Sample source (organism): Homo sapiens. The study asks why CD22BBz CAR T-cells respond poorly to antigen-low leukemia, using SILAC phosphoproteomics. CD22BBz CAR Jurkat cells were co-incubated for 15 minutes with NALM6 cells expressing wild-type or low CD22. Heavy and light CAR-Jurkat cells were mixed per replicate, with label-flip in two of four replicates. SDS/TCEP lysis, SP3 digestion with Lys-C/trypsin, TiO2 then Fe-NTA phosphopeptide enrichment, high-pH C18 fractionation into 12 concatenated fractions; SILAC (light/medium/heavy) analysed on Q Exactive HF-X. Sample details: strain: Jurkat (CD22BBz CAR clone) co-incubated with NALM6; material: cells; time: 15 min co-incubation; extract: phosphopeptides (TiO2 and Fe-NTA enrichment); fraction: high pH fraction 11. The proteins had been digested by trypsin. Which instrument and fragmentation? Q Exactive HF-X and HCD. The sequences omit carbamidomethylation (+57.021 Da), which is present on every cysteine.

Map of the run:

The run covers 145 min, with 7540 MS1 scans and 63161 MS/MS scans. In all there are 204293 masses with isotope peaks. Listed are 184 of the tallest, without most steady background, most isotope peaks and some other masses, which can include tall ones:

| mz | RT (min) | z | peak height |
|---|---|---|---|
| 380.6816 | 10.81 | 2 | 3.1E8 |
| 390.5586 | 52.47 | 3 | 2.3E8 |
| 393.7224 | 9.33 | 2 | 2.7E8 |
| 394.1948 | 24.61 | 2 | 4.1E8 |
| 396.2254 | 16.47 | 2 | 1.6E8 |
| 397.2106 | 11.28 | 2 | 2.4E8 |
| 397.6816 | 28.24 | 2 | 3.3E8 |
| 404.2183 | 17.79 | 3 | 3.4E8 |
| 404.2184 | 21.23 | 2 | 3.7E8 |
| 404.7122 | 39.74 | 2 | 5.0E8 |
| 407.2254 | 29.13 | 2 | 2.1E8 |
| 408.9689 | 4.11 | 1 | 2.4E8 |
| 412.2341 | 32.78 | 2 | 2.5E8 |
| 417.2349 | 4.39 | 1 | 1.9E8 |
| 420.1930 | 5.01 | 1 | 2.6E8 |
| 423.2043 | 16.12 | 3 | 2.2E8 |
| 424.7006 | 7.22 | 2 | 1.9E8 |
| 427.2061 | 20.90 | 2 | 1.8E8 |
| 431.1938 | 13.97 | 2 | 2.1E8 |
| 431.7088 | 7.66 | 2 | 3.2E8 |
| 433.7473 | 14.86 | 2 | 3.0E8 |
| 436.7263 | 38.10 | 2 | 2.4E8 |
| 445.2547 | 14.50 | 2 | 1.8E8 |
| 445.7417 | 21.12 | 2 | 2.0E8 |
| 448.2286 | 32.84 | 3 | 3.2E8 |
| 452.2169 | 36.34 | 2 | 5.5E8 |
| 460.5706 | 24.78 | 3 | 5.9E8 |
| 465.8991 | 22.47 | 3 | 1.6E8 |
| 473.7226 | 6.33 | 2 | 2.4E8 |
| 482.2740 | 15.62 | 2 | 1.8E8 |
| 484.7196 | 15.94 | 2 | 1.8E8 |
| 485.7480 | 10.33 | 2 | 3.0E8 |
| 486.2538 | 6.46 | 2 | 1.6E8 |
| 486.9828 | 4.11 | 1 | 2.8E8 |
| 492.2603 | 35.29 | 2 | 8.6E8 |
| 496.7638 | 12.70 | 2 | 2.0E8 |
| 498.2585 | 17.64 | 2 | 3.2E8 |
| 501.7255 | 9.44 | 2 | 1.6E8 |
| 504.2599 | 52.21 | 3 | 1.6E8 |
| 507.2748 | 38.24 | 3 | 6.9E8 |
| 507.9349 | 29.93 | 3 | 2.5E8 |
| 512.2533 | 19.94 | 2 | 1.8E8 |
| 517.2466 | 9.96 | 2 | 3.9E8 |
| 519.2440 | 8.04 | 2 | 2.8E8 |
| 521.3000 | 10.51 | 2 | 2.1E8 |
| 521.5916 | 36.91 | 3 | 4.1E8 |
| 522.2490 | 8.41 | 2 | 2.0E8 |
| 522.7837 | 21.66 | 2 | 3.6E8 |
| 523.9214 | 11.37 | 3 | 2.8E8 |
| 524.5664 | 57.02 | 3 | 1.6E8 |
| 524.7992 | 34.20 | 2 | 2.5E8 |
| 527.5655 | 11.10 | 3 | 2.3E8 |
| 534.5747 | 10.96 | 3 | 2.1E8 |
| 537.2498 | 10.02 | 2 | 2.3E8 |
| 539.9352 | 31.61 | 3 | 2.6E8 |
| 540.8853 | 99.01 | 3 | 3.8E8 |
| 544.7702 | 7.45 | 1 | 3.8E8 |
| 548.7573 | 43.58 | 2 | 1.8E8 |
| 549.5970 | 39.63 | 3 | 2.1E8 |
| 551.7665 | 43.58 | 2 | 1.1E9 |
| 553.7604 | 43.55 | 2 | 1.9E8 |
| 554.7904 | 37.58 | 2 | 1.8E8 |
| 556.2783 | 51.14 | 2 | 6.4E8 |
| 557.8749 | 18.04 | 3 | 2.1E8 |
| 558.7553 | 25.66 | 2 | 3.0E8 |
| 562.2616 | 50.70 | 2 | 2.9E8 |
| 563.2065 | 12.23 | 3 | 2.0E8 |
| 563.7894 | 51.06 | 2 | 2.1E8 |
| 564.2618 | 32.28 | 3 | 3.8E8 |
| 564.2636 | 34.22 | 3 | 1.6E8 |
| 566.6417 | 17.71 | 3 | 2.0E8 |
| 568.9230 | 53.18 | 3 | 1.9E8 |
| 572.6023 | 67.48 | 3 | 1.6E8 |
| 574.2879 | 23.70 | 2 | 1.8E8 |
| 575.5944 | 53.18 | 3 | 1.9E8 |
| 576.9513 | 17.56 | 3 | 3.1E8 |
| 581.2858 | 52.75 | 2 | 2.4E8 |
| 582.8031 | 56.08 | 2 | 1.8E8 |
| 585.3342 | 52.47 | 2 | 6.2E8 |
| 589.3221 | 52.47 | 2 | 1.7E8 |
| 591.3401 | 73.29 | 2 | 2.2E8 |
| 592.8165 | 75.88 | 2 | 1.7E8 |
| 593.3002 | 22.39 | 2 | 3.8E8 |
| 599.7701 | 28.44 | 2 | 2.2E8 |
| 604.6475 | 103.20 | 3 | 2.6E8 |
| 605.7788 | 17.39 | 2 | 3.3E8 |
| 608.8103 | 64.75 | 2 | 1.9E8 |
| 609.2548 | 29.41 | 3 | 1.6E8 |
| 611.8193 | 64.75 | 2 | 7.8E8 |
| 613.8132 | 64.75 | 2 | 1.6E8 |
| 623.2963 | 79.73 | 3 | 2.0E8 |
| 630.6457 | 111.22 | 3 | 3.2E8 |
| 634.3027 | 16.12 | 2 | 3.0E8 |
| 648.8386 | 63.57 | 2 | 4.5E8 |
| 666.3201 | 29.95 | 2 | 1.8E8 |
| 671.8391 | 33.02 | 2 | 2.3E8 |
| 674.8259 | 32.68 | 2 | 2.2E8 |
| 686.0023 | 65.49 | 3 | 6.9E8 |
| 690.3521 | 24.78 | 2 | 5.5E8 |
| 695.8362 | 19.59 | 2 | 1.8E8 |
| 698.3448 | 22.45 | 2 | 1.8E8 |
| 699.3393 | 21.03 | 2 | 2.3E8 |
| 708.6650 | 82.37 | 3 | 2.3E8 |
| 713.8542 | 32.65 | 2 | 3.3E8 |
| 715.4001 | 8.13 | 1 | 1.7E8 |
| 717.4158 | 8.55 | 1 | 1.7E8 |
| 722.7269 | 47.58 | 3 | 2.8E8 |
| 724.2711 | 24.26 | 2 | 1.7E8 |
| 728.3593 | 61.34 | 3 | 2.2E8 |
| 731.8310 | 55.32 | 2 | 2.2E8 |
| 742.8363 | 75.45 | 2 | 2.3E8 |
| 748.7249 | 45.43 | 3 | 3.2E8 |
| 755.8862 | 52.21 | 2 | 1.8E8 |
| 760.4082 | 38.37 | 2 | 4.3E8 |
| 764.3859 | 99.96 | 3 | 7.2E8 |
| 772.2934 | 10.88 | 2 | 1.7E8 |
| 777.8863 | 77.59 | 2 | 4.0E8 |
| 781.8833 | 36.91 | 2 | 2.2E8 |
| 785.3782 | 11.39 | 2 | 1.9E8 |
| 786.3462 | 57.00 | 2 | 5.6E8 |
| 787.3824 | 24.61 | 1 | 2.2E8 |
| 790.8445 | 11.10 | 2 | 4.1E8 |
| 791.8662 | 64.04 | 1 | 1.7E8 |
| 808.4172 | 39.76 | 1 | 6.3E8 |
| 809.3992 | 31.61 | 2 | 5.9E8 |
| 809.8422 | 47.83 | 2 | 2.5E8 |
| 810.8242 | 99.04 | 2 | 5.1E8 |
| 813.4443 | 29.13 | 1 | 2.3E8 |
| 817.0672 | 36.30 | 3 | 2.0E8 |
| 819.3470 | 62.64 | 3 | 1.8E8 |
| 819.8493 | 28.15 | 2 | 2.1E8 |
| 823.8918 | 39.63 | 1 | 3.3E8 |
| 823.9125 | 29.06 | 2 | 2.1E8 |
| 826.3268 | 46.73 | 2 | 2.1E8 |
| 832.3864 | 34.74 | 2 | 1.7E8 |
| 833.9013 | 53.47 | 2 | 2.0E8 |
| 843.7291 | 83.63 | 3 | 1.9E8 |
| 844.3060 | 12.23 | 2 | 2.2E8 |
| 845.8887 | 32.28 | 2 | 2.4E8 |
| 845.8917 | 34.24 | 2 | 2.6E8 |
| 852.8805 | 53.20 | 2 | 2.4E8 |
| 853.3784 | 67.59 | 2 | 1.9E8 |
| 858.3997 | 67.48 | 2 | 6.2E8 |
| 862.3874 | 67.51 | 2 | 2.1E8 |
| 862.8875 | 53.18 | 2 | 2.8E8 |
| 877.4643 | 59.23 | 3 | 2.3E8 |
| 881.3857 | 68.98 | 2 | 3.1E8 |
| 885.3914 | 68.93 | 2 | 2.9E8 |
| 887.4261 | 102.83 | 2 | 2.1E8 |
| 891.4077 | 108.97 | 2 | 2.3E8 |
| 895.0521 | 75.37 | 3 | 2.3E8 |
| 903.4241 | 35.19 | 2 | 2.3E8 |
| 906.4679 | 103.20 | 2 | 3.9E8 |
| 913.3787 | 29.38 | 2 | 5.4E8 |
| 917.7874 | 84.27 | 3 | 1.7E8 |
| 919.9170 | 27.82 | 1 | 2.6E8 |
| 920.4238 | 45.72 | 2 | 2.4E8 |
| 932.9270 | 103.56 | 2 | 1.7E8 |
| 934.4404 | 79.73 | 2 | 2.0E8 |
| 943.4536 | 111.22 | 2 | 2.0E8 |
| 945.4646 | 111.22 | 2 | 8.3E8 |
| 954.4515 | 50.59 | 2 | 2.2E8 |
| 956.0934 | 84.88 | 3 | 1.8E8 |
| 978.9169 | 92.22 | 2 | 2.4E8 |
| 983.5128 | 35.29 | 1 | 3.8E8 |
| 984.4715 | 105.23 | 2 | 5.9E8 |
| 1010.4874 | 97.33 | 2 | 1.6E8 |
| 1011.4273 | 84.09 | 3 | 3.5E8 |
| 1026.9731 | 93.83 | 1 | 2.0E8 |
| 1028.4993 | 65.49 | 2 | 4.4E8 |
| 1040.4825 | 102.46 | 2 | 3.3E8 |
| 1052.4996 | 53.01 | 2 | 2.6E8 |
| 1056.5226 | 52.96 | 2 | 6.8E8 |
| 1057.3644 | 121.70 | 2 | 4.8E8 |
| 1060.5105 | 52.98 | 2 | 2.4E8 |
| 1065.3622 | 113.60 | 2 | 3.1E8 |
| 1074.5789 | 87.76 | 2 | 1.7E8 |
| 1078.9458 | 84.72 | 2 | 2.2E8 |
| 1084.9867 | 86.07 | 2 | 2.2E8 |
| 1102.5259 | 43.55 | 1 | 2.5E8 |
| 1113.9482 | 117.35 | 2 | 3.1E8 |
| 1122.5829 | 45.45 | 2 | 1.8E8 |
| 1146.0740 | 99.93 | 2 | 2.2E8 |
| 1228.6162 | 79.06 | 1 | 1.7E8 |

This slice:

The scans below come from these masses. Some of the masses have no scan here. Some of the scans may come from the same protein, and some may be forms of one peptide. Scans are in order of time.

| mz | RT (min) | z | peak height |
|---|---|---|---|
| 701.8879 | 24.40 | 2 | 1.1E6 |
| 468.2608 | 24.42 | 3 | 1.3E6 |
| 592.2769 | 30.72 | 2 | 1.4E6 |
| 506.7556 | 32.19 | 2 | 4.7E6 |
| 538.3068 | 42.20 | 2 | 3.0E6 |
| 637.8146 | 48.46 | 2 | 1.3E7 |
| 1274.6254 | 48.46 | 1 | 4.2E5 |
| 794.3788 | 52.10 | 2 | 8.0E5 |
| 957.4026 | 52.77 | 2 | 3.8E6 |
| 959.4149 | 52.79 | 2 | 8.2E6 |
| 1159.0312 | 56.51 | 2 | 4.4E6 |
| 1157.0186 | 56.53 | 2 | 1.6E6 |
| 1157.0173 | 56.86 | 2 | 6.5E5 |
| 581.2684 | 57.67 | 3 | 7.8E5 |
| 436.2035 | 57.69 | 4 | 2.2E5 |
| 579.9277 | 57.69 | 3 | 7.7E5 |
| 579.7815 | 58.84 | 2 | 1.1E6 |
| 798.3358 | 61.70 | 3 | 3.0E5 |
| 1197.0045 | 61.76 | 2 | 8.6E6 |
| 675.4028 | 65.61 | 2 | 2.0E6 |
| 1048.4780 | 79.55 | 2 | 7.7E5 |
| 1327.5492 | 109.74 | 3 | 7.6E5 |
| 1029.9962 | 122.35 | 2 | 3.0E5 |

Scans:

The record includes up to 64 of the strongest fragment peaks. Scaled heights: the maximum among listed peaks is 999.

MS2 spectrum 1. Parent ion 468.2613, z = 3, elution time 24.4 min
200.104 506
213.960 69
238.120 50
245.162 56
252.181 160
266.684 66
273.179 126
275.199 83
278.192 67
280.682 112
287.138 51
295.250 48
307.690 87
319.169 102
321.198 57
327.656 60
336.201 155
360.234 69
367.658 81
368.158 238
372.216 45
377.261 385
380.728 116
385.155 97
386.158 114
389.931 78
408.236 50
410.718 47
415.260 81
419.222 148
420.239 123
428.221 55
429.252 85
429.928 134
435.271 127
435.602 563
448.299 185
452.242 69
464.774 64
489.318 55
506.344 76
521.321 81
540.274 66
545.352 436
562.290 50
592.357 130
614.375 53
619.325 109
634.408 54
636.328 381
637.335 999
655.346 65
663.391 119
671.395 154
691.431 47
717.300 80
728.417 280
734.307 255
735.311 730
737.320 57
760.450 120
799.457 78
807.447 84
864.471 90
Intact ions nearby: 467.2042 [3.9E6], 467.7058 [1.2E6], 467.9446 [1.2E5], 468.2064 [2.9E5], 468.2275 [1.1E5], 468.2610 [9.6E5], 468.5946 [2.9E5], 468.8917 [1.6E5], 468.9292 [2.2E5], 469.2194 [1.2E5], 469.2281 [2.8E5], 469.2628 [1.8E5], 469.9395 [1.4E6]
Peptide: R(+6)K(+4)PNAGGS(ph)PAPVR(+6)
Match confidence: secure
Could also be: none close
Source protein: MAP7 domain-containing protein 1 (MAP7D1, Q3KQU3)
Interpreted peaks: b4-17^2+ 245.162; y5^2+ 273.179; b5-17^2+ 280.682; b2 295.250; y6-98^2+ 307.690; y7-98^2+ 336.201; y3-17 360.234; y3 377.261; b8-98^2+ 380.728; internal K(+4)PNA 415.260; b9-98^2+ 429.252; prec-98^3+ 435.602; y4 448.299; b10-98^2+ 464.774; b4-17 489.318; b4 506.344; y5 545.352; b11^2+ 562.290; y6-98 614.375; b6 634.408; y7-98 671.395; b7 691.431; y8-98 728.417; b8-98 760.450; y9-98 799.457

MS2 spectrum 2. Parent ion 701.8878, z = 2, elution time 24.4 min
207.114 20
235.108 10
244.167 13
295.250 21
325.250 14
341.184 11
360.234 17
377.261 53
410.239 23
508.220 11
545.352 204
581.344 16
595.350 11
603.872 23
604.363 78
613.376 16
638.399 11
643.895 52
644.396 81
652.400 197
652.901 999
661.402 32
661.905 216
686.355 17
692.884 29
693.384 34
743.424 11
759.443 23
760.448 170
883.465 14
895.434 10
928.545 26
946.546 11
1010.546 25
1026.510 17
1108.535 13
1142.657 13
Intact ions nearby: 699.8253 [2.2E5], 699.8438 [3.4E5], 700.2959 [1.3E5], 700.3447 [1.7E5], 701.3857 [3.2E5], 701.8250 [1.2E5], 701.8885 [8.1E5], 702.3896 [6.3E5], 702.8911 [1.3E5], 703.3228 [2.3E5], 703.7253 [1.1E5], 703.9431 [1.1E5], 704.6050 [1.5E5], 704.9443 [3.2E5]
Same neutral mass as scan 1, in a different charge state and at about the same time. Recurring here: that scan's b2, y3 and y5.
Peptide: R(+6)K(+4)PNAGGS(ph)PAPVR(+6)
Match confidence: favoured
Could also be: none close
Source protein: MAP7 domain-containing protein 1 (MAP7D1, Q3KQU3), if the peptide is right
Interpreted peaks: b2 295.250; y3-17 360.234; y3 377.261; y5 545.352; prec-98^2+ 652.901; prec-18^2+ 692.884; prec-17^2+ 693.384; b8-98 760.448; b10-98 928.545; y11-98 1010.546; b10 1026.510; y11 1108.535; y12-98 1142.657

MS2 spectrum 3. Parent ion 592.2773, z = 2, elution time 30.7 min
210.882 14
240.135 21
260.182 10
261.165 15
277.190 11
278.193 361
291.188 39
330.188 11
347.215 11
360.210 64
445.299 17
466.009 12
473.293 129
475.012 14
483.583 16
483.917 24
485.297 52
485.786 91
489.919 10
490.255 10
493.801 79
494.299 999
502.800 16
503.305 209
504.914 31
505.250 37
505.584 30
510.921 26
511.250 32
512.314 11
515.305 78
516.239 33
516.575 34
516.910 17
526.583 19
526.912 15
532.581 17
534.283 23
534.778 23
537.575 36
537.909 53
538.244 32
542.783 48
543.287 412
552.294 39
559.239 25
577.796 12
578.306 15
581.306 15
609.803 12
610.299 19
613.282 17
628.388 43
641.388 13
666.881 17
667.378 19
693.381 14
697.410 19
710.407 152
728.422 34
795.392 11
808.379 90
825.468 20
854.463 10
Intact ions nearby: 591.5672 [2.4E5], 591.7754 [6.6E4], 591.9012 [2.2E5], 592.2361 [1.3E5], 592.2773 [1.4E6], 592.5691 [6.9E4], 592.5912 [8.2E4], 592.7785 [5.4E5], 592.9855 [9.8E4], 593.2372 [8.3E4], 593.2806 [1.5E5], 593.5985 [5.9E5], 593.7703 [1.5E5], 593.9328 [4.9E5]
Peptide: R(+6)QS(ph)LPAS(ph)PR(+6)
Match confidence: secure
Could also be: none close
Source protein: MAP7 domain-containing protein 1 (MAP7D1, Q3KQU3)
Interpreted peaks: y2-18 260.182; y2-17 261.165; y2 278.193; b2 291.188; y3-98 347.215; b3-98 360.210; b4-98 473.293; y5-98 515.305; prec-98^2+ 543.287; y5 613.282; y6-98 628.388; b6-98 641.388; y7-98 795.392; b7-98 808.379

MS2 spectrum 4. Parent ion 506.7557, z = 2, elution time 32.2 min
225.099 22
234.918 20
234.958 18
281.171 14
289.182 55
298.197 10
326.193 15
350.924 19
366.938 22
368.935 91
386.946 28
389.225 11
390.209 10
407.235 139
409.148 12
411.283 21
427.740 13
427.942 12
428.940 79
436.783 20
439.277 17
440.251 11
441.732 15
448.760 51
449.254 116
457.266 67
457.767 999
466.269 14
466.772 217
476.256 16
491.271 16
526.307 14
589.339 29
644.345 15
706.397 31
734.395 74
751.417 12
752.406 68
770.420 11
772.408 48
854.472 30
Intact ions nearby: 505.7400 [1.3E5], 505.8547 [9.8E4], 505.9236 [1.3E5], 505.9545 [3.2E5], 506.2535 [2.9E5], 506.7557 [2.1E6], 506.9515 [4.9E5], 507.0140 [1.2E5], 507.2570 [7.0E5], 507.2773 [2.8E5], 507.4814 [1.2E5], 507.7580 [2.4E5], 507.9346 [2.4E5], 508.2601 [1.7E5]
Peptide: R(+6)YLS(ph)PER(+6)
Match confidence: secure
Could also be: none close
Source protein: Isoform 2 of Echinoderm microtubule-associated protein-like 2 (EML2, O95834-2) (or a close relative)
Interpreted peaks: a2 298.197; b2 326.193; y3-18 389.225; y3-17 390.209; y3 407.235; a3 411.283; b3 439.277; prec-98^2+ 457.767; y4-98 476.256; y5-98 589.339; b6-98 734.395; y6-98 752.406

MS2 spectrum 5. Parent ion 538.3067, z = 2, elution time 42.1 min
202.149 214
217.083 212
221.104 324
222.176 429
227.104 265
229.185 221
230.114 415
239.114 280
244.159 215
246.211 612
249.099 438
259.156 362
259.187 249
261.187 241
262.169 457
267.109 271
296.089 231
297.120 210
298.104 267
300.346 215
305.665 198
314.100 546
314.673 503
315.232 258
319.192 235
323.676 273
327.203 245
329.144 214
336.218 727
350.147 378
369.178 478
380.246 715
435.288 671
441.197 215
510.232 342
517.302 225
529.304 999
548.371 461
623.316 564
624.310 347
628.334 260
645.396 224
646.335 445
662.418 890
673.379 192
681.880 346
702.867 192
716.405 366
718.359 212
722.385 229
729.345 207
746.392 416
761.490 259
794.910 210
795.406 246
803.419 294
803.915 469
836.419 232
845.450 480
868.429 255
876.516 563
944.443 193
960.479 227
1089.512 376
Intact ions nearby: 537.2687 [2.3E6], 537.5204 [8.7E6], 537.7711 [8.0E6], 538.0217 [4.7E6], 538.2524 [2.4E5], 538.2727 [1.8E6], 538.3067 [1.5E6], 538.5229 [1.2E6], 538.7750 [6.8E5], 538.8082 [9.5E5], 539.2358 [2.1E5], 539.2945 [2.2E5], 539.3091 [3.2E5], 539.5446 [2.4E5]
Peptide: QADVNLVNAK(+4)
Match confidence: secure
Could also be: none close
Source protein: D-3-phosphoglycerate dehydrogenase (PHGDH, O43175)
Interpreted peaks: y2 222.176; b3-18 297.120; b3-17 298.104; y3-17 319.192; internal VNL 327.203; y3 336.218; y4 435.288; b5-18 510.232; prec-18^2+ 529.304; y5 548.371; b6-18 623.316; b6-17 624.310; y6-17 645.396; y6 662.418; b7-18 722.385; y7 761.490; b8-18 836.419; y8 876.516

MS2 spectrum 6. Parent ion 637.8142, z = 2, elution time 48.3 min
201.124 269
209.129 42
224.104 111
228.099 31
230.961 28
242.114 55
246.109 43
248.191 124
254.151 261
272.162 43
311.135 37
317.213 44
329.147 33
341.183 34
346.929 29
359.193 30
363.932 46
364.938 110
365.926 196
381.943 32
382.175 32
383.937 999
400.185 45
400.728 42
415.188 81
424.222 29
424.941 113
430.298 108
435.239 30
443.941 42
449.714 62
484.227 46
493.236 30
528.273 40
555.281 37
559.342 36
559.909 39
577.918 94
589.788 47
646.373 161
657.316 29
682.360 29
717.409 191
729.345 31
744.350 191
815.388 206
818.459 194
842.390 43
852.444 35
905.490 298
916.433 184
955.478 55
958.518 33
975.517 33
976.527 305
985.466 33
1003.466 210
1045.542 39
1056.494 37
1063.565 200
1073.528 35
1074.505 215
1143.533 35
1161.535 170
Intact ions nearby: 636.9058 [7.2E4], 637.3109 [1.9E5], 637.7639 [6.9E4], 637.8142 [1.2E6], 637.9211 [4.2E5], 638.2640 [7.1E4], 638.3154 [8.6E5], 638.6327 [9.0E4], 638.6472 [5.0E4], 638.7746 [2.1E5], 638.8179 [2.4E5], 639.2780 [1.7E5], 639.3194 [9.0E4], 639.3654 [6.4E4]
Peptide: LSASTASELS(ph)PK(+4)
Match confidence: secure
Could also be: none close
Source protein: MAP7 domain-containing protein 1 (MAP7D1, Q3KQU3)
Interpreted peaks: b2 201.124; internal SAS-18 228.099; internal SAS 246.109; y2 248.191; b3-18 254.151; b3 272.162; y3-98 317.213; b4-18 341.183; b4 359.193; y3 415.188; y4-98 430.298; y8-18^2+ 449.714; y9-18^2+ 493.236; y4 528.273; y5-98 559.342; y6-98 646.373; y5 657.316; y7-98 717.409; b8-18 729.345; y6 744.350; y7 815.388; y8-98 818.459; y9-98 905.490; y8 916.433; y10-98 976.527; y9 1003.466; y10-18 1056.494; y11-98 1063.565; y10 1074.505; y11-18 1143.533; y11 1161.535

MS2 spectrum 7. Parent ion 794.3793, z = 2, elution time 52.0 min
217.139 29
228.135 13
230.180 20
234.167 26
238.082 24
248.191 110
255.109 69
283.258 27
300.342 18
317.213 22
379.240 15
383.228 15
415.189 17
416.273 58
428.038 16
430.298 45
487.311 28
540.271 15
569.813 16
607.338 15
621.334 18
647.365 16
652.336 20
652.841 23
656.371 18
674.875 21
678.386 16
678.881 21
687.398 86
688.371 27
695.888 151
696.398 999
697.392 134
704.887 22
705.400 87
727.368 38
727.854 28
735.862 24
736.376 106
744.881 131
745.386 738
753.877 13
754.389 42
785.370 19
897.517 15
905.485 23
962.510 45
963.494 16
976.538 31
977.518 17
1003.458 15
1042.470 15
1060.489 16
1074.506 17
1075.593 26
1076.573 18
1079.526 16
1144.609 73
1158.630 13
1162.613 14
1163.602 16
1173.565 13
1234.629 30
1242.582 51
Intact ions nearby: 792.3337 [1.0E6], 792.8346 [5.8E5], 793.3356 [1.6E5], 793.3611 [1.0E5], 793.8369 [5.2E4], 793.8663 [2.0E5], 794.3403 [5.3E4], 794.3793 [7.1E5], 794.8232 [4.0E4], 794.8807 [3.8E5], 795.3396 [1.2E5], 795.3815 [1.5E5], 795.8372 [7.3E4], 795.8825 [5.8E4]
Relative to scan 6, the neutral mass is about 313.13 Da heavier. Shared peaks include that scan's y2, y3, y9 and y10.
Peptide: AR(+6)LS(ph)ASTASELS(ph)PK(+4)
Match confidence: probable
Could also be: none close
Source protein: MAP7 domain-containing protein 1 (MAP7D1, Q3KQU3)
Interpreted peaks: b2-17 217.139; y2-18 230.180; b2 234.167; y2 248.191; y3-98 317.213; y3 415.189; b4-98 416.273; y4-98 430.298; b5-98 487.311; prec-98^2+ 745.386; prec-18^2+ 785.370; y9-98 905.485; b10-98 962.510; y10-98 976.538; y9 1003.458; b10-18 1042.470; b10 1060.489; y10 1074.506; b11-98 1075.593; b11 1173.565; b12-98 1242.582

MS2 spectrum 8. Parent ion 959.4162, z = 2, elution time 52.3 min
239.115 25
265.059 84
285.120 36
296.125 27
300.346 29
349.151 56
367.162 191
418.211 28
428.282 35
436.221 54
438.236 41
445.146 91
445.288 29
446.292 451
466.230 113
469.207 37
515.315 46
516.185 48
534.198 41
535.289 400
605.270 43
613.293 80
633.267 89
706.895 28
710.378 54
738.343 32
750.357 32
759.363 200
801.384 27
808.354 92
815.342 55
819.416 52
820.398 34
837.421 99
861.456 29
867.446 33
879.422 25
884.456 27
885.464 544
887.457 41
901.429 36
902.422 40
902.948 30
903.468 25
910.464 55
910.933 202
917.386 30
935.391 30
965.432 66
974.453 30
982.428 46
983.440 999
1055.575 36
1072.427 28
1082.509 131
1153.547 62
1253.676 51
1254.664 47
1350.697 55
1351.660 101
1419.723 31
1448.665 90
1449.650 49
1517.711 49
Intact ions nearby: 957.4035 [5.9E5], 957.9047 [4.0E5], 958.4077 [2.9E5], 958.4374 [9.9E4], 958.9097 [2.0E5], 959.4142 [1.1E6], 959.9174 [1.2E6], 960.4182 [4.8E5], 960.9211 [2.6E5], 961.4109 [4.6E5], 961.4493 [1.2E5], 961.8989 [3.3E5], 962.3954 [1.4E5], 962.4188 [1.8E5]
Peptide: SSQPS(ph)PTAVPASDS(ph)PPTK(+4)
Match confidence: probable
Could also be: none close
Source protein: MAP7 domain-containing protein 1 (MAP7D1, Q3KQU3)
Interpreted peaks: internal PS(ph) 265.059; b3-18 285.120; y4-18 428.282; y4 446.292; b5-98 469.207; y5-98 515.315; internal PS(ph)PTA 534.198; y5 613.293; internal PS(ph)PTAV 633.267; b8-98 738.343; y15-98^2+ 759.363; y15^2+ 808.354; y9-98 885.464; b9-18 917.386; b9 935.391; y9-18 965.432; y9 983.440; y11-98 1055.575; y10 1082.509; y11 1153.547; y13-98 1253.676; y13 1351.660; y15-98 1517.711

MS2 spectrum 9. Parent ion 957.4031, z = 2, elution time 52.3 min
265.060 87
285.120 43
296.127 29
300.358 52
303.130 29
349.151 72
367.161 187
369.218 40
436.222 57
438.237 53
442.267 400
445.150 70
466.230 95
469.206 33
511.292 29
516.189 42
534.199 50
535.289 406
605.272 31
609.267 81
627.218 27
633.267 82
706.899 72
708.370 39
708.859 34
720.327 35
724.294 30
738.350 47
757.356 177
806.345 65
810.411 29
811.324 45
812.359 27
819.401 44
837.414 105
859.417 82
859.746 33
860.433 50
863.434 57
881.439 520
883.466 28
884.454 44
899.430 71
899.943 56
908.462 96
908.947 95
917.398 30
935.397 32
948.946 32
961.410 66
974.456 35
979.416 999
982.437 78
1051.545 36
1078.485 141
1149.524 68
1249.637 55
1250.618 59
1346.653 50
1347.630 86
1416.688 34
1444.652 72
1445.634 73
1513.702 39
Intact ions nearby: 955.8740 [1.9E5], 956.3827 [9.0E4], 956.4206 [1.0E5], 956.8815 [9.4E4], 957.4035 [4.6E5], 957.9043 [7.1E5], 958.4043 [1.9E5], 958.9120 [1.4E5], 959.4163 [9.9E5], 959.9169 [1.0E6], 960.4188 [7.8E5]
Relative to scan 8, the neutral mass is about 4.03 Da lighter. Shared peaks include that scan's b9. Shifted by that mass: that scan's y4 to 442.267, y5 to 609.267, y9 to 979.416, y10 to 1078.485, y11 to 1149.524.
Peptide: SSQPS(ph)PTAVPASDS(ph)PPTK
Match confidence: secure
Could also be: none close
Source protein: MAP7 domain-containing protein 1 (MAP7D1, Q3KQU3)
Interpreted peaks: internal PS(ph) 265.060; b3-18 285.120; b3 303.130; y4 442.267; b5-98 469.206; y5-98 511.292; internal PS(ph)PTA 534.199; y5 609.267; internal PS(ph)PTAV 633.267; y6 724.294; b8-98 738.350; y15-98^2+ 757.356; y15^2+ 806.345; y7 811.324; b9-98 837.414; y9-98 881.439; b9 935.397; y9-18 961.410; y9 979.416; y11-98 1051.545; y10 1078.485; y11 1149.524; y13-98 1249.637; y13 1347.630; y15-98 1513.702

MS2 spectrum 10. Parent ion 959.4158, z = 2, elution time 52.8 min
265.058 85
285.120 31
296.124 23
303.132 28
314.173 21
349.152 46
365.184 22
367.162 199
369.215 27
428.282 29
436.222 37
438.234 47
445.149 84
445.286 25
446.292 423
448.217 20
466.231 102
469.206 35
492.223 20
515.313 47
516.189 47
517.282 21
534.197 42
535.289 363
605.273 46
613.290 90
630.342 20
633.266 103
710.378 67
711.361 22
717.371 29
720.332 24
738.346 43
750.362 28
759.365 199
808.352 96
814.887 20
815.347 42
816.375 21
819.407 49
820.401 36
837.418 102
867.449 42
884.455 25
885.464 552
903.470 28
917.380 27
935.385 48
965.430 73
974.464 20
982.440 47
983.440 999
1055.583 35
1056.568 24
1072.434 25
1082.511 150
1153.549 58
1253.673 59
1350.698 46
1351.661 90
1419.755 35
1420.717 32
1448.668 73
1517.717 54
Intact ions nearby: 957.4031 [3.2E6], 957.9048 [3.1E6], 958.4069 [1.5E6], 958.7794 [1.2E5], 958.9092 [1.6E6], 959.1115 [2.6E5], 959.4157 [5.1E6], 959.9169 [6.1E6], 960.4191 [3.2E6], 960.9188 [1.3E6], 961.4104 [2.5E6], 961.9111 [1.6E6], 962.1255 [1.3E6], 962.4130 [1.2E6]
Same precursor as scan 8. Shared peaks include that scan's b9, y4, y5, y9, y10, y11, y13 and y15^2+.
Peptide: SSQPS(ph)PTAVPASDS(ph)PPTK(+4)
Match confidence: secure
Could also be: none close
Source protein: MAP7 domain-containing protein 1 (MAP7D1, Q3KQU3)
Interpreted peaks: internal PS(ph) 265.058; b3-18 285.120; b3 303.132; internal PTAV 369.215; y4-18 428.282; y4 446.292; b5-98 469.206; y9^2+ 492.223; y5-98 515.313; internal PS(ph)PTA 534.197; y5 613.290; y6-98 630.342; internal PS(ph)PTAV 633.266; y7-98 717.371; b8-98 738.346; y15-98^2+ 759.365; y15^2+ 808.352; y7 815.347; b9-98 837.418; y9-98 885.464; b9-18 917.380; b9 935.385; y9-18 965.430; y9 983.440; y11-98 1055.583; y10 1082.511; y11 1153.549; y13-98 1253.673; y13 1351.661; y15-98 1517.717

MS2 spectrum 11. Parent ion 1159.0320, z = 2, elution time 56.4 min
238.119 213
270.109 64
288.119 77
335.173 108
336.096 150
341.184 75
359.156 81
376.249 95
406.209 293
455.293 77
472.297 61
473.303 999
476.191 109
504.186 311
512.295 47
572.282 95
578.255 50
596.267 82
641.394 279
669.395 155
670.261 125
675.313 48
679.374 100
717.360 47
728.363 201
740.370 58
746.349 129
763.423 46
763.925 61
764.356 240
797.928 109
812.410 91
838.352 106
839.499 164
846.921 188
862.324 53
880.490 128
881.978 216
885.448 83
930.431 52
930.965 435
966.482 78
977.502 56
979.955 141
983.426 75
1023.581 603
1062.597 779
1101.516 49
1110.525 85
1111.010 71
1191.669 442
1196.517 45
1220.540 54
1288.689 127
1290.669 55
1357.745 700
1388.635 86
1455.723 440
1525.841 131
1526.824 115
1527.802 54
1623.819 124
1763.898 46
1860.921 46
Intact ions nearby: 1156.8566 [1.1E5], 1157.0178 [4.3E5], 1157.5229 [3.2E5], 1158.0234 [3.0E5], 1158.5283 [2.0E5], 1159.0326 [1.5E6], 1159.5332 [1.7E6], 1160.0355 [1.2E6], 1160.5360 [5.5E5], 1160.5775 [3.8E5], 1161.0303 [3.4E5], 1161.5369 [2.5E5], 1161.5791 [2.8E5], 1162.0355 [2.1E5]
Peptide: ESAAPAS(ph)PAPS(ph)PAPSPTPAPPQK(+4)
Match confidence: secure
Could also be: none close
Source protein: MAP7 domain-containing protein 1 (MAP7D1, Q3KQU3)
Interpreted peaks: b3-18 270.109; b3 288.119; internal PAS(ph) 336.096; b4 359.156; y3 376.249; y4-18 455.293; y4 473.303; internal PAS(ph)PA 504.186; b7-98 596.267; y6 641.394; y14-98^2+ 679.374; y14^2+ 728.363; y16-98^2+ 763.423; y16-98^2+ isotope 763.925; b9-98 764.356; y16^2+ 812.410; y8 839.499; y17-98^2+ 846.921; y19-98^2+ 930.965; y20-98^2+ 966.482; y19^2+ 979.955; y10 1023.581; y12 1191.669; y14-98 1357.745; y14 1455.723; y16-98 1525.841; y16 1623.819; y19-98 1860.921

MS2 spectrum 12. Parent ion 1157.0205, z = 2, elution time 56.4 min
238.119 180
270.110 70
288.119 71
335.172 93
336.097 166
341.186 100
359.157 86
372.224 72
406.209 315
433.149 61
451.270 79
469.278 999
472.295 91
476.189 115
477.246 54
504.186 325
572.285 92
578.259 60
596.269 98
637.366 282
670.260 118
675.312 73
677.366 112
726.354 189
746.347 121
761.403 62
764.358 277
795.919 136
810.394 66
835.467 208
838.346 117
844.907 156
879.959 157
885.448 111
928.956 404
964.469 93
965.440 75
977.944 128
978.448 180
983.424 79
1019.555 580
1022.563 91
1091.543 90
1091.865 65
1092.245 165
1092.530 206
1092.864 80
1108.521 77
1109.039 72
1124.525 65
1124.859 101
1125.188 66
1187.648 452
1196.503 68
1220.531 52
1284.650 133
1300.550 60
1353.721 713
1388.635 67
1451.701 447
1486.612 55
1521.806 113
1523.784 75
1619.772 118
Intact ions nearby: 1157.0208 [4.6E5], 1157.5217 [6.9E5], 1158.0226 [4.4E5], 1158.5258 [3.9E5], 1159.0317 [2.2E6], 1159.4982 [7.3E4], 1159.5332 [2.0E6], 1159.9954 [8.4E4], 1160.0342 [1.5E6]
Against scan 11, this peptide measures about 4.02 Da lighter. The peaks in common include scan 11's b3 and b4. Shifted by that mass: that scan's y3 to 372.224, y4 to 469.278, y6 to 637.366, y8 to 835.467, y10 to 1019.555.
Peptide: ESAAPAS(ph)PAPS(ph)PAPSPTPAPPQK
Match confidence: secure
Could also be: none close
Source protein: MAP7 domain-containing protein 1 (MAP7D1, Q3KQU3)
Interpreted peaks: b3-18 270.110; b3 288.119; internal PAS(ph) 336.097; b4 359.157; y3 372.224; internal PAS(ph)P 433.149; y4-18 451.270; y4 469.278; internal PAS(ph)PA 504.186; b7-98 596.269; y6 637.366; y14-98^2+ 677.366; y14^2+ 726.354; y16-98^2+ 761.403; b9-98 764.358; y16^2+ 810.394; y8 835.467; y17-98^2+ 844.907; y19-98^2+ 928.956; y20-98^2+ 964.469; y19^2+ 977.944; y19^2+ isotope 978.448; y10 1019.555; y12 1187.648; b13-98 1196.503; y14-98 1353.721; y14 1451.701; y16-98 1521.806; y16 1619.772

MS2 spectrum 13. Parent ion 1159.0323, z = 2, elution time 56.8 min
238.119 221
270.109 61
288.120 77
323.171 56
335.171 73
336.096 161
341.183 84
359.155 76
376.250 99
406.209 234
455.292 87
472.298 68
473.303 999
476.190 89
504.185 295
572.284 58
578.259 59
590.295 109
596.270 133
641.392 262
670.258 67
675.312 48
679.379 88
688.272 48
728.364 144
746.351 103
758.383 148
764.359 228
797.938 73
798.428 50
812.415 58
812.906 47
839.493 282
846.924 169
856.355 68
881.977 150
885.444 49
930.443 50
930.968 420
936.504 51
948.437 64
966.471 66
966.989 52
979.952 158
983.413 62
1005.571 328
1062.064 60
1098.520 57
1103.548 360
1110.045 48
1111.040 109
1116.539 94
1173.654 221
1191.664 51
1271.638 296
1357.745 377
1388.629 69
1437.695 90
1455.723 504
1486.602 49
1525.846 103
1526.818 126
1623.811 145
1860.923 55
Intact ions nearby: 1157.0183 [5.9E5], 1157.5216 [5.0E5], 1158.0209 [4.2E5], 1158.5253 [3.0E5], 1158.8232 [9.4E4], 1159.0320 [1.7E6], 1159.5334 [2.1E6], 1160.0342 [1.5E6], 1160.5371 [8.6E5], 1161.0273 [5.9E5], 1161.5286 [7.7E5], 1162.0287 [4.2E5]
Same precursor as scan 11 and at about the same time. A modification may sit on another residue here, which would move the fragments between the two sites. The peaks in common include scan 11's y4, y6, y8, y14, y14^2+, y16, y16^2+ and y19^2+.
Peptide: ESAAPAS(ph)PAPSPAPS(ph)PTPAPPQK(+4)
Match confidence: probable
Could also be: none close
Source protein: MAP7 domain-containing protein 1 (MAP7D1, Q3KQU3)
Interpreted peaks: b3-18 270.109; b3 288.120; internal PPQ 323.171; internal PAS(ph) 336.096; b4 359.155; y3 376.250; y4-18 455.292; y4 473.303; internal PAS(ph)PA 504.185; b7-98 596.270; y6 641.392; y14-98^2+ 679.379; y14^2+ 728.364; b9-98 764.359; y16^2+ 812.415; y8 839.493; y17-98^2+ 846.924; y19-98^2+ 930.968; b11-98 948.437; y19^2+ 979.952; y10-98 1005.571; y10 1103.548; prec-98^2+ 1110.045; b13-98 1116.539; y12-98 1173.654; y12 1271.638; y14-98 1357.745; y14 1455.723; y16-98 1525.846; y16 1623.811; y19-98 1860.923

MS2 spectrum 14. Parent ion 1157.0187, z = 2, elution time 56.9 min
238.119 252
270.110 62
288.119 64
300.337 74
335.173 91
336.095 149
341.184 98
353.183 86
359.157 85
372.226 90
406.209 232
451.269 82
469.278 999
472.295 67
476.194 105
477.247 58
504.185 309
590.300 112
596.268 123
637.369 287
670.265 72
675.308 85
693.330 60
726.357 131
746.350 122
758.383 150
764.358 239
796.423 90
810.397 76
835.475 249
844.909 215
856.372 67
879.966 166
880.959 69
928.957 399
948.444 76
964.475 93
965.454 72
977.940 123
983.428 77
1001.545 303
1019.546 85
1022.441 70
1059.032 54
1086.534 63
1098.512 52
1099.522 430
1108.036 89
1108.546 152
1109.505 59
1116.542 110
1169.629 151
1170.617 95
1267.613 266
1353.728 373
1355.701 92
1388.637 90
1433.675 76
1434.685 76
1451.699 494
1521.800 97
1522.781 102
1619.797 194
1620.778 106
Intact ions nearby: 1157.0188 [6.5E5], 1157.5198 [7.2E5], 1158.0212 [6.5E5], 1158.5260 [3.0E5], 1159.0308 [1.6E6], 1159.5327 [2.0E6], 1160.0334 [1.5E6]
Same precursor as scan 12 and at about the same time. A modification may sit on another residue here, which would move the fragments between the two sites. Recurring here: scan 12's y4, y6, y8, y14, y14^2+, y16, y16^2+ and y19^2+.
Peptide: ESAAPAS(ph)PAPSPAPS(ph)PTPAPPQK
Match confidence: probable
Could also be: ESAAPAS(ph)PAPSPAPSPT(ph)PAPPQK (outside chance)
Source protein: MAP7 domain-containing protein 1 (MAP7D1, Q3KQU3)
Interpreted peaks for the first candidate: b3-18 270.110; b3 288.119; internal PAS(ph) 336.095; internal PAPS 353.183; b4 359.157; y3 372.226; y4-18 451.269; y4 469.278; internal PAS(ph)PA 504.185; b7-98 596.268; y6 637.369; b8-98 693.330; y14^2+ 726.357; b9-98 764.358; y16^2+ 810.397; y8 835.475; y17-98^2+ 844.909; y19-98^2+ 928.957; b11-98 948.444; y20-98^2+ 964.475; y19^2+ 977.940; y10-98 1001.545; y10 1099.522; prec-98^2+ 1108.036; prec-98^2+ isotope 1108.546; b13-98 1116.542; y12-98 1169.629; y12 1267.613; y14-98 1353.728; y14-18 1433.675; y14-17 1434.685; y14 1451.699; y16-98 1521.800; y16 1619.797

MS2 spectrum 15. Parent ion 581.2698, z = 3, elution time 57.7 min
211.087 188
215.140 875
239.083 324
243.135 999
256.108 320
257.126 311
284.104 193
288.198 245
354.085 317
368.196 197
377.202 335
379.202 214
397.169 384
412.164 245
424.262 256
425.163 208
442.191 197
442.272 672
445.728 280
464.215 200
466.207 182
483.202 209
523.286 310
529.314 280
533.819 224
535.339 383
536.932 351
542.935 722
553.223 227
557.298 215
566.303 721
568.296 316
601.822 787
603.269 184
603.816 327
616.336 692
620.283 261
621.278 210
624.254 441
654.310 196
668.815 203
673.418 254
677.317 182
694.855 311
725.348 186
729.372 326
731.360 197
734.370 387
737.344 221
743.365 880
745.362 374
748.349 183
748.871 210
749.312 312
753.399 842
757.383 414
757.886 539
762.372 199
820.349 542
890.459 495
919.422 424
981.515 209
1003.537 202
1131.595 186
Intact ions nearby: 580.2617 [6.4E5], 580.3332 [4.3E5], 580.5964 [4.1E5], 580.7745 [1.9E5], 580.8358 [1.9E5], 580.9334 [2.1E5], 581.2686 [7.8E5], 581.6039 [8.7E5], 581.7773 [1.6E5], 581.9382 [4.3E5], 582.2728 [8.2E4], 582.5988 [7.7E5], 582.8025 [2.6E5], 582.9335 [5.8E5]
Peptide: WS(ph)WAGALHHSSPGHK(+4)
Match confidence: secure
Could also be: none close
Source protein: MAP7 domain-containing protein 1 (MAP7D1, Q3KQU3)
Interpreted peaks: b2-98 256.108; y2 288.198; b2 354.085; y7-18^2+ 368.196; y7^2+ 377.202; y4-18 424.262; b3-98 442.191; y4 442.272; y8^2+ 445.728; y5 529.314; y11-18^2+ 557.298; y11^2+ 566.303; y12^2+ 601.822; y6 616.336; y13^2+ 694.855; y14-98^2+ 729.372; y7 753.399; y8 890.459; y9 1003.537; y11 1131.595

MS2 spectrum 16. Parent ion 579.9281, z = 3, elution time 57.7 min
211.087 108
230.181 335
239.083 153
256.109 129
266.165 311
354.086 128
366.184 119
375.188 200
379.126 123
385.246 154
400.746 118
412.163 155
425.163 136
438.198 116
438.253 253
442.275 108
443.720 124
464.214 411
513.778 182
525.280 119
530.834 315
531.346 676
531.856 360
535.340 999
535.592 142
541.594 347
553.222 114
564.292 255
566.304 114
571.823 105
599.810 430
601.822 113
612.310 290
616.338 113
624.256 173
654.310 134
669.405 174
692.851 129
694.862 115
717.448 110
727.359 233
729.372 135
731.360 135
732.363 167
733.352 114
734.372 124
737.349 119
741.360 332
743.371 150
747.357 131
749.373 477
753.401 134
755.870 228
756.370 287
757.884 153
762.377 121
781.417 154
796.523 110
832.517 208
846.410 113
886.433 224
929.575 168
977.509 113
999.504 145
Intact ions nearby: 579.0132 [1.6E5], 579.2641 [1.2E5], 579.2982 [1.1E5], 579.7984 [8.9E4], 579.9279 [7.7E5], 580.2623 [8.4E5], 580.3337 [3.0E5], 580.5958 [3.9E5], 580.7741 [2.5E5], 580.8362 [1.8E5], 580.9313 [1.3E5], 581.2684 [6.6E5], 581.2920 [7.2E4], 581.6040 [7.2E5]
Relative to scan 15, this peptide measures about 4.03 Da lighter. The peaks in common include scan 15's b2. Shifted by that mass, divided by the ion's charge: that scan's y4 to 438.253, y5 to 525.280, y6 to 612.310, y7 to 749.373, y7^2+ to 375.188.
Peptide: WS(ph)WAGALHHSSPGHK
Match confidence: secure
Could also be: none close
Source protein: MAP7 domain-containing protein 1 (MAP7D1, Q3KQU3)
Interpreted peaks: b2-98 256.109; b2 354.086; y7-18^2+ 366.184; y7^2+ 375.188; y4 438.253; y8^2+ 443.720; y5 525.280; y11^2+ 564.292; y12^2+ 599.810; y6 612.310; y13^2+ 692.851; y14-98^2+ 727.359; y7-18 731.360; y7 749.373; y8 886.433

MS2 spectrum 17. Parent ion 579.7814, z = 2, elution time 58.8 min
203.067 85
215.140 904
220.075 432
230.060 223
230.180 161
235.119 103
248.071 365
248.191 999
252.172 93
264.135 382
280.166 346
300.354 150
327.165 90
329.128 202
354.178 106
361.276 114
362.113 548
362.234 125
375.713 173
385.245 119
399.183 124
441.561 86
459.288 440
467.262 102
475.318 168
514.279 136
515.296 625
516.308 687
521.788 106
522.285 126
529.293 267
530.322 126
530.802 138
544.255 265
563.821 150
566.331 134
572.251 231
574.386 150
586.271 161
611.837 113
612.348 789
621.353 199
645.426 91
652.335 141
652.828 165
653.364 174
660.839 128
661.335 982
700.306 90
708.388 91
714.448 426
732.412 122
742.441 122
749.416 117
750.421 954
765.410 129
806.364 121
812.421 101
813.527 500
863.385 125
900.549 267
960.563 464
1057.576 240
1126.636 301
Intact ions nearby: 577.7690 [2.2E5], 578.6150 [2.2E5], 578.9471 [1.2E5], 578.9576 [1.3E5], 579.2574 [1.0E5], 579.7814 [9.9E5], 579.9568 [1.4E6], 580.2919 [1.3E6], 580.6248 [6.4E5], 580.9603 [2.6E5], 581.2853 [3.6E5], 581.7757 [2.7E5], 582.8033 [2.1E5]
Peptide: CSVS(ph)AVNLPK(+4)
Match confidence: secure
Could also be: none close
Source protein: MAP7 domain-containing protein 1 (MAP7D1, Q3KQU3)
Interpreted peaks: a2 220.075; b2-18 230.060; y2-18 230.180; b2 248.071; y2 248.191; b3-18 329.128; y3 361.276; y4 475.318; y5 574.386; b6-98 586.271; y6 645.426; b7-98 700.306; y7-98 714.448; y7 812.421; y9-98 900.549

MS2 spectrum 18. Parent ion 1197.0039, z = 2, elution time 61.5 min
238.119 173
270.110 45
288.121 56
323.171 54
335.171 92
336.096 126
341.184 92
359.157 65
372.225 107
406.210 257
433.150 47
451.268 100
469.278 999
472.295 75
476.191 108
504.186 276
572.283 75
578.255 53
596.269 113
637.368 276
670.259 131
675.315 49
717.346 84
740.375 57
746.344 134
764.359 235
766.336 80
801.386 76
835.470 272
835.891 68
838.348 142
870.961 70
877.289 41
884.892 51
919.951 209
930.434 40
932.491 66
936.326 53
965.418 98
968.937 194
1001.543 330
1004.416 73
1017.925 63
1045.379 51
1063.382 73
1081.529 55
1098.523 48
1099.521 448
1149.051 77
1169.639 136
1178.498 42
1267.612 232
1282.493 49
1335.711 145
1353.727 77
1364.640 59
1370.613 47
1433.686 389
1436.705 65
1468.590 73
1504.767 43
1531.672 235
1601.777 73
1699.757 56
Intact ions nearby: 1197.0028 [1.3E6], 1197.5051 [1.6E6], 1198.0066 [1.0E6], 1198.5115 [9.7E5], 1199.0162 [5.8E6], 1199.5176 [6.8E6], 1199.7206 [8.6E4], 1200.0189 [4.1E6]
Compared with scan 12, this peptide measures about 79.97 Da heavier. Shared peaks include scan 12's b3, b4, y3, y4, y6 and y8. Shifted by that mass, divided by the ion's charge: that scan's y10 to 1099.521, y12 to 1267.612, y14 to 1531.672, y14^2+ to 766.336, y16 to 1699.757.
Peptide: ESAAPAS(ph)PAPS(ph)PAPS(ph)PTPAPPQK
Match confidence: probable
Could also be: none close
Source protein: MAP7 domain-containing protein 1 (MAP7D1, Q3KQU3)
Interpreted peaks: b3-18 270.110; b3 288.121; internal PPQ 323.171; internal PAS(ph) 336.096; b4 359.157; y3 372.225; internal PAS(ph)P 433.150; y4-18 451.268; y4 469.278; internal PAS(ph)PA 504.186; b7-98 596.269; y6 637.368; y14-98^2+ 717.346; b9-98 764.359; y14^2+ 766.336; y16-98^2+ 801.386; y8 835.470; y17-98^2+ 884.892; y19-98^2+ 968.937; y10-98 1001.543; y19^2+ 1017.925; y10 1099.521; y12-98 1169.639; y12 1267.612; y14-98 1433.686; y14 1531.672; y16-98 1601.777; y16 1699.757

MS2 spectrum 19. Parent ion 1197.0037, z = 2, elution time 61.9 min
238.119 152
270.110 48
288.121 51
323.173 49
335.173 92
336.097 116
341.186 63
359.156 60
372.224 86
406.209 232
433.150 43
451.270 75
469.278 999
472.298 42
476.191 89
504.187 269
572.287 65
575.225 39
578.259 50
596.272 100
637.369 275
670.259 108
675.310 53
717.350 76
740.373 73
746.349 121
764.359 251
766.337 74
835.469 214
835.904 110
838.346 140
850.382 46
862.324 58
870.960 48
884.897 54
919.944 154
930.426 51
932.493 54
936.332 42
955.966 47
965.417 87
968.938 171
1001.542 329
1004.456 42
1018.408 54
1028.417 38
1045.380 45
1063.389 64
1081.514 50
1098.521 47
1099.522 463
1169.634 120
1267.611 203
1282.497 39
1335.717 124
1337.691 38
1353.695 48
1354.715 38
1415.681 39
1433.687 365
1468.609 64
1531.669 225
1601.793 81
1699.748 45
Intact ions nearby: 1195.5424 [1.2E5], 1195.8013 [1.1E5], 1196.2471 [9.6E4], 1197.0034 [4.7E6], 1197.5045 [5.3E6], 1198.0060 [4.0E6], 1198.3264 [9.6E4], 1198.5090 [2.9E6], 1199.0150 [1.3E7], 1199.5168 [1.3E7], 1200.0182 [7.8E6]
Same precursor as scan 18 and at about the same time. Shared peaks include scan 18's y4, y6, y8, y10, y12, y14, y14^2+ and y16.
Peptide: ESAAPAS(ph)PAPS(ph)PAPS(ph)PTPAPPQK
Match confidence: probable
Could also be: none close
Source protein: MAP7 domain-containing protein 1 (MAP7D1, Q3KQU3)
Interpreted peaks: b3-18 270.110; b3 288.121; internal PPQ 323.173; internal PAS(ph) 336.097; b4 359.156; y3 372.224; internal PAS(ph)P 433.150; y4-18 451.270; y4 469.278; internal PAS(ph)PA 504.187; b7-98 596.272; y6 637.369; y14-98^2+ 717.350; b9-98 764.359; y14^2+ 766.337; y8 835.469; y16^2+ 850.382; b9 862.324; y17-98^2+ 884.897; y19-98^2+ 968.938; y10-98 1001.542; y20-98^2+ 1004.456; b11-98 1028.417; y10-18 1081.514; y10 1099.522; y12-98 1169.634; y12 1267.611; y14-98 1433.687; y14 1531.669; y16-98 1601.793; y16 1699.748

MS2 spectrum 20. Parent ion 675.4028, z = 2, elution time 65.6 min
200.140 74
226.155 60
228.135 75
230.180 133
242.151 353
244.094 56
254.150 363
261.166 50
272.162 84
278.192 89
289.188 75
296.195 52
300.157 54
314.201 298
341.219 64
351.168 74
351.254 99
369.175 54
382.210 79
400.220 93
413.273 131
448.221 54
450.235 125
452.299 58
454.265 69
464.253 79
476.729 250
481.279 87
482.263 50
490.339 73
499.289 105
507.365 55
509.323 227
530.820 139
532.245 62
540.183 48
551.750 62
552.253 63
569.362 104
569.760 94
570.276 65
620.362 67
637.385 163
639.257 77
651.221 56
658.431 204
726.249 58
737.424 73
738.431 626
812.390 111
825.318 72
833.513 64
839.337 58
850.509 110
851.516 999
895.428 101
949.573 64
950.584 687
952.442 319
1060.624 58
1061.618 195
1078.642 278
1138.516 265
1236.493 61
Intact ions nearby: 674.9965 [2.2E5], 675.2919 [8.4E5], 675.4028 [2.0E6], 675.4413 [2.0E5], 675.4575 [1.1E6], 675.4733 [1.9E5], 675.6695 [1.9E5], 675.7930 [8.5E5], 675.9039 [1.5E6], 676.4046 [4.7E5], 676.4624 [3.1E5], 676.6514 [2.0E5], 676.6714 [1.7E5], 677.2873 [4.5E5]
Peptide: GTIQVITQGTSLK(+4)
Match confidence: secure
Could also be: none close
Source protein: D-3-phosphoglycerate dehydrogenase (PHGDH, O43175)
Interpreted peaks: internal QV-28 200.140; internal QV 228.135; internal IQ 242.151; b3-18 254.150; b3 272.162; internal IQV 341.219; y3 351.254; b4-18 382.210; b4 400.220; y4 452.299; b5-18 481.279; b5-17 482.263; b5 499.289; y5 509.323; y10-18^2+ 530.820; y6-17 620.362; y6 637.385; y7 738.431; y8-18 833.513; y8 851.516; y9 950.584; y10-18 1060.624; y10-17 1061.618; y10 1078.642

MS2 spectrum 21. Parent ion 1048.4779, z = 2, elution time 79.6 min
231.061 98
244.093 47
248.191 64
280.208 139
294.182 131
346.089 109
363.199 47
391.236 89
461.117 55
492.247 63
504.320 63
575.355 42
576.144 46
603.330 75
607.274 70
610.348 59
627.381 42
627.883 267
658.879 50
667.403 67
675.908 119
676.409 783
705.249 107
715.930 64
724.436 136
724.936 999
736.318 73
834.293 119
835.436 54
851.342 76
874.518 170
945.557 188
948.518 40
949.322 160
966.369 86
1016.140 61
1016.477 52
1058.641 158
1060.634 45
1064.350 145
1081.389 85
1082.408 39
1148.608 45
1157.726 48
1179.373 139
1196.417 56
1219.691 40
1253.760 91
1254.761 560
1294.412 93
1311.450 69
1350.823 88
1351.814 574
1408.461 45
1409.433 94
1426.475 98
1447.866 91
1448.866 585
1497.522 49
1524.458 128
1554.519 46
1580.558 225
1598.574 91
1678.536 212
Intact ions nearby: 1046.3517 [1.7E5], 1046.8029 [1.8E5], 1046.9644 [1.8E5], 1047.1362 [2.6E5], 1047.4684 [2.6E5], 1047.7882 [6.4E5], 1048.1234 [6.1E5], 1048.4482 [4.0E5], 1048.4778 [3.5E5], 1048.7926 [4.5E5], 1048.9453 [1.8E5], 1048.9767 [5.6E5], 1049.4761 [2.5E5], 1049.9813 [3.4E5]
Peptide: VTNEYNESLLYS(ph)PEEPK(+4)
Match confidence: uncertain
Could also be: none close
Source protein: NAD kinase 2, mitochondrial (NADK2, Q4G0N4), if the peptide is right
Interpreted peaks: y2 248.191; y5 603.330; b5 607.274; y10-98 1148.608

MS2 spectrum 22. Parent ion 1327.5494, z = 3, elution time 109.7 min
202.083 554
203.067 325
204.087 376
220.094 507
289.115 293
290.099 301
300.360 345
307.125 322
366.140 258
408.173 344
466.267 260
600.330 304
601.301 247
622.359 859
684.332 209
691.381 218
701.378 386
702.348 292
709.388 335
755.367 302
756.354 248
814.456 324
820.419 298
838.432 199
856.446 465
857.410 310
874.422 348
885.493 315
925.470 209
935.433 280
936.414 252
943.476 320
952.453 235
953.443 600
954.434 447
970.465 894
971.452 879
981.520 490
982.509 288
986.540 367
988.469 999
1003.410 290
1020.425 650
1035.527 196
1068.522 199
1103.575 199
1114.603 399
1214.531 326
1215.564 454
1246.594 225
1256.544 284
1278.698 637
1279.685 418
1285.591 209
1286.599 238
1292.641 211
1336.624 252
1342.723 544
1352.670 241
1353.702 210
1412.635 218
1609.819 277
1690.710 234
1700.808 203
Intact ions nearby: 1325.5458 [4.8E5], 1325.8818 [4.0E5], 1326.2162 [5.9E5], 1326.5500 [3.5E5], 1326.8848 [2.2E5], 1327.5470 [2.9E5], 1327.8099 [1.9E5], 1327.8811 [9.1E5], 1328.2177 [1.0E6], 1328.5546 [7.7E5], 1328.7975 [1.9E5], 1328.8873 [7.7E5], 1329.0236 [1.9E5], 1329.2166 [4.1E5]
Peptide: SLTGQNTATNPPGLTGVSFS(ph)SSSSSSSSSS(ph)PSNENATSNS
Match confidence: outside chance
Could also be: SLTGQNTATNPPGLTGVS(ph)FSSSSSSSSSSS(ph)PSNENATSNS (outside chance); SLTGQNTATNPPGLTGVSFS(ph)SSSSS(ph)SSSSSPSNENATSNS (outside chance); SLTGQNTATNPPGLTGVSFS(ph)SSSSSSSS(ph)SSPSNENATSNS (outside chance)
Source protein: E3 ubiquitin-protein ligase RNF126 (RNF126, Q9BV68), if the peptide is right
Interpreted peaks for the first candidate: y2-18 202.083; y2-17 203.067; y2 220.094; y3-18 289.115; y3-17 290.099; y3 307.125; y4 408.173; internal PPGLT 466.267; b6 601.301; b7-18 684.332; b7 702.348; b8-18 755.367; b8-17 756.354; b9-17 857.410; b9 874.422; b10-18 970.465; b10-17 971.452; b10 988.469; y10-17 1003.410; y10 1020.425; b14 1352.670; b17 1609.819

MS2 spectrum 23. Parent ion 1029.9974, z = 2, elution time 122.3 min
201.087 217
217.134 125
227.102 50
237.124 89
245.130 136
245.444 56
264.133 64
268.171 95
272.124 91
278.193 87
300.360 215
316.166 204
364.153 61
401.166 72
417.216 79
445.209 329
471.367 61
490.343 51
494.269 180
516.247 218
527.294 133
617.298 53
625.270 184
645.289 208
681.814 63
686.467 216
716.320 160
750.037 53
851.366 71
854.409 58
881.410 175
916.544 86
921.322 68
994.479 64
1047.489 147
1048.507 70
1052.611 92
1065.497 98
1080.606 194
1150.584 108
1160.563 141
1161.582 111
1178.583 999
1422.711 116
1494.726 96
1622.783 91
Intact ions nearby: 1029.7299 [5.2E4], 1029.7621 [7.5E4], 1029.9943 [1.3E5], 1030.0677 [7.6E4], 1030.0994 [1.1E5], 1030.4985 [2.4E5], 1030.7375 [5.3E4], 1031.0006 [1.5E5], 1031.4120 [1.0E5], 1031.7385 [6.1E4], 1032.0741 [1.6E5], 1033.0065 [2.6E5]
Peptide: SLS(ph)RTPETLLPFAEAEAF
Match confidence: uncertain
Could also be: SLSRT(ph)PETLLPFAEAEAF (uncertain); S(ph)LSRTPETLLPFAEAEAF (outside chance)
Source protein: MAP7 domain-containing protein 1 (MAP7D1, Q3KQU3)
Interpreted peaks for the first candidate: y2 237.124; internal AEA 272.124; internal PFA 316.166; internal AEAE 401.166; internal PFAE 445.209; internal PFAEA 516.247; b5-98 527.294; b5 625.270; internal PFAEAE 645.289; b7 851.366; y8 881.410; y9 994.479; b9-18 1047.489; b9 1065.497; b10-98 1080.606; a10 1150.584; b10-18 1160.563; b10 1178.583; b12 1422.711; b14 1622.783

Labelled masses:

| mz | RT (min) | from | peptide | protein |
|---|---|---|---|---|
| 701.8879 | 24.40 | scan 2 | R(+6)K(+4)PNAGGS(ph)PAPVR(+6) (uncertain) | MAP7D1, if the peptide is right |
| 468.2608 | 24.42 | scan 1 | R(+6)K(+4)PNAGGS(ph)PAPVR(+6) | MAP7D1 |
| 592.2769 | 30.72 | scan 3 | R(+6)QS(ph)LPAS(ph)PR(+6) | MAP7D1 |
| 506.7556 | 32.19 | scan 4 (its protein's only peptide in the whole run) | R(+6)YLS(ph)PER(+6) | EML2 (or a close relative) (rests on one peptide) |
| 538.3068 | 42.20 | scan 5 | QADVNLVNAK(+4) | PHGDH |
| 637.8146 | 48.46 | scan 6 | LSASTASELS(ph)PK(+4) | MAP7D1 |
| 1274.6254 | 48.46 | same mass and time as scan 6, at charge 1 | LSASTASELS(ph)PK(+4) | MAP7D1 |
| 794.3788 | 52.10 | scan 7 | AR(+6)LS(ph)ASTASELS(ph)PK(+4) | MAP7D1 |
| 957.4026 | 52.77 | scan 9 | SSQPS(ph)PTAVPASDS(ph)PPTK | MAP7D1 |
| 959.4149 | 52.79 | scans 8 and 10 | SSQPS(ph)PTAVPASDS(ph)PPTK(+4) | MAP7D1 |
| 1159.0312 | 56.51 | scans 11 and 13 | ESAAPAS(ph)PAPS(ph)PAPSPTPAPPQK(+4) | MAP7D1 |
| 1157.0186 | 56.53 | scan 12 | ESAAPAS(ph)PAPS(ph)PAPSPTPAPPQK | MAP7D1 |
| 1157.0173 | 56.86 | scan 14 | ESAAPAS(ph)PAPSPAPS(ph)PTPAPPQK (site uncertain) | MAP7D1 |
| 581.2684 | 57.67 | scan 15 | WS(ph)WAGALHHSSPGHK(+4) | MAP7D1 |
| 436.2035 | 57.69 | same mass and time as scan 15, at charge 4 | WS(ph)WAGALHHSSPGHK(+4) | MAP7D1 |
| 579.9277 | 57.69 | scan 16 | WS(ph)WAGALHHSSPGHK | MAP7D1 |
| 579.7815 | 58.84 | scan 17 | CSVS(ph)AVNLPK(+4) | MAP7D1 |
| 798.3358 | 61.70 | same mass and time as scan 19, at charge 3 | ESAAPAS(ph)PAPS(ph)PAPS(ph)PTPAPPQK | MAP7D1 |
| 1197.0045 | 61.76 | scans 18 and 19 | ESAAPAS(ph)PAPS(ph)PAPS(ph)PTPAPPQK | MAP7D1 |
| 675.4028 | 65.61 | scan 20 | GTIQVITQGTSLK(+4) | PHGDH |
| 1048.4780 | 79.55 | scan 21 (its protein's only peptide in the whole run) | VTNEYNESLLYS(ph)PEEPK(+4) (only a guess) | NADK2, if the peptide is right (rests on one peptide) |
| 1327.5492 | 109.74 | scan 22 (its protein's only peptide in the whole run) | SLTGQNTATNPPGLTGVSFS(ph)SSSSSSSSSS(ph)PSNENATSNS (only a guess) | RNF126, if the peptide is right (rests on one peptide) |
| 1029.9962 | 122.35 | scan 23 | SLS(ph)RTPETLLPFAEAEAF (site uncertain) | MAP7D1 |

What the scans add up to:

- Scans 1, 3, 6, 7, 8, 9, 10, 11, 12, 13, 14, 15, 16, 17, 18, 19 and 23: 9 peptides of MAP7 domain-containing protein 1 (MAP7D1, Q3KQU3). These scans cover residues 112-129, 231-245, 251-260, 392-404, 440-462, 538-560 and 809-826 of its 841 residues. Scan 2 may belong here too.
- Scans 5 and 20: 2 peptides of D-3-phosphoglycerate dehydrogenase (PHGDH, O43175). These scans cover residues 352-364 and 385-394 of its 533 residues.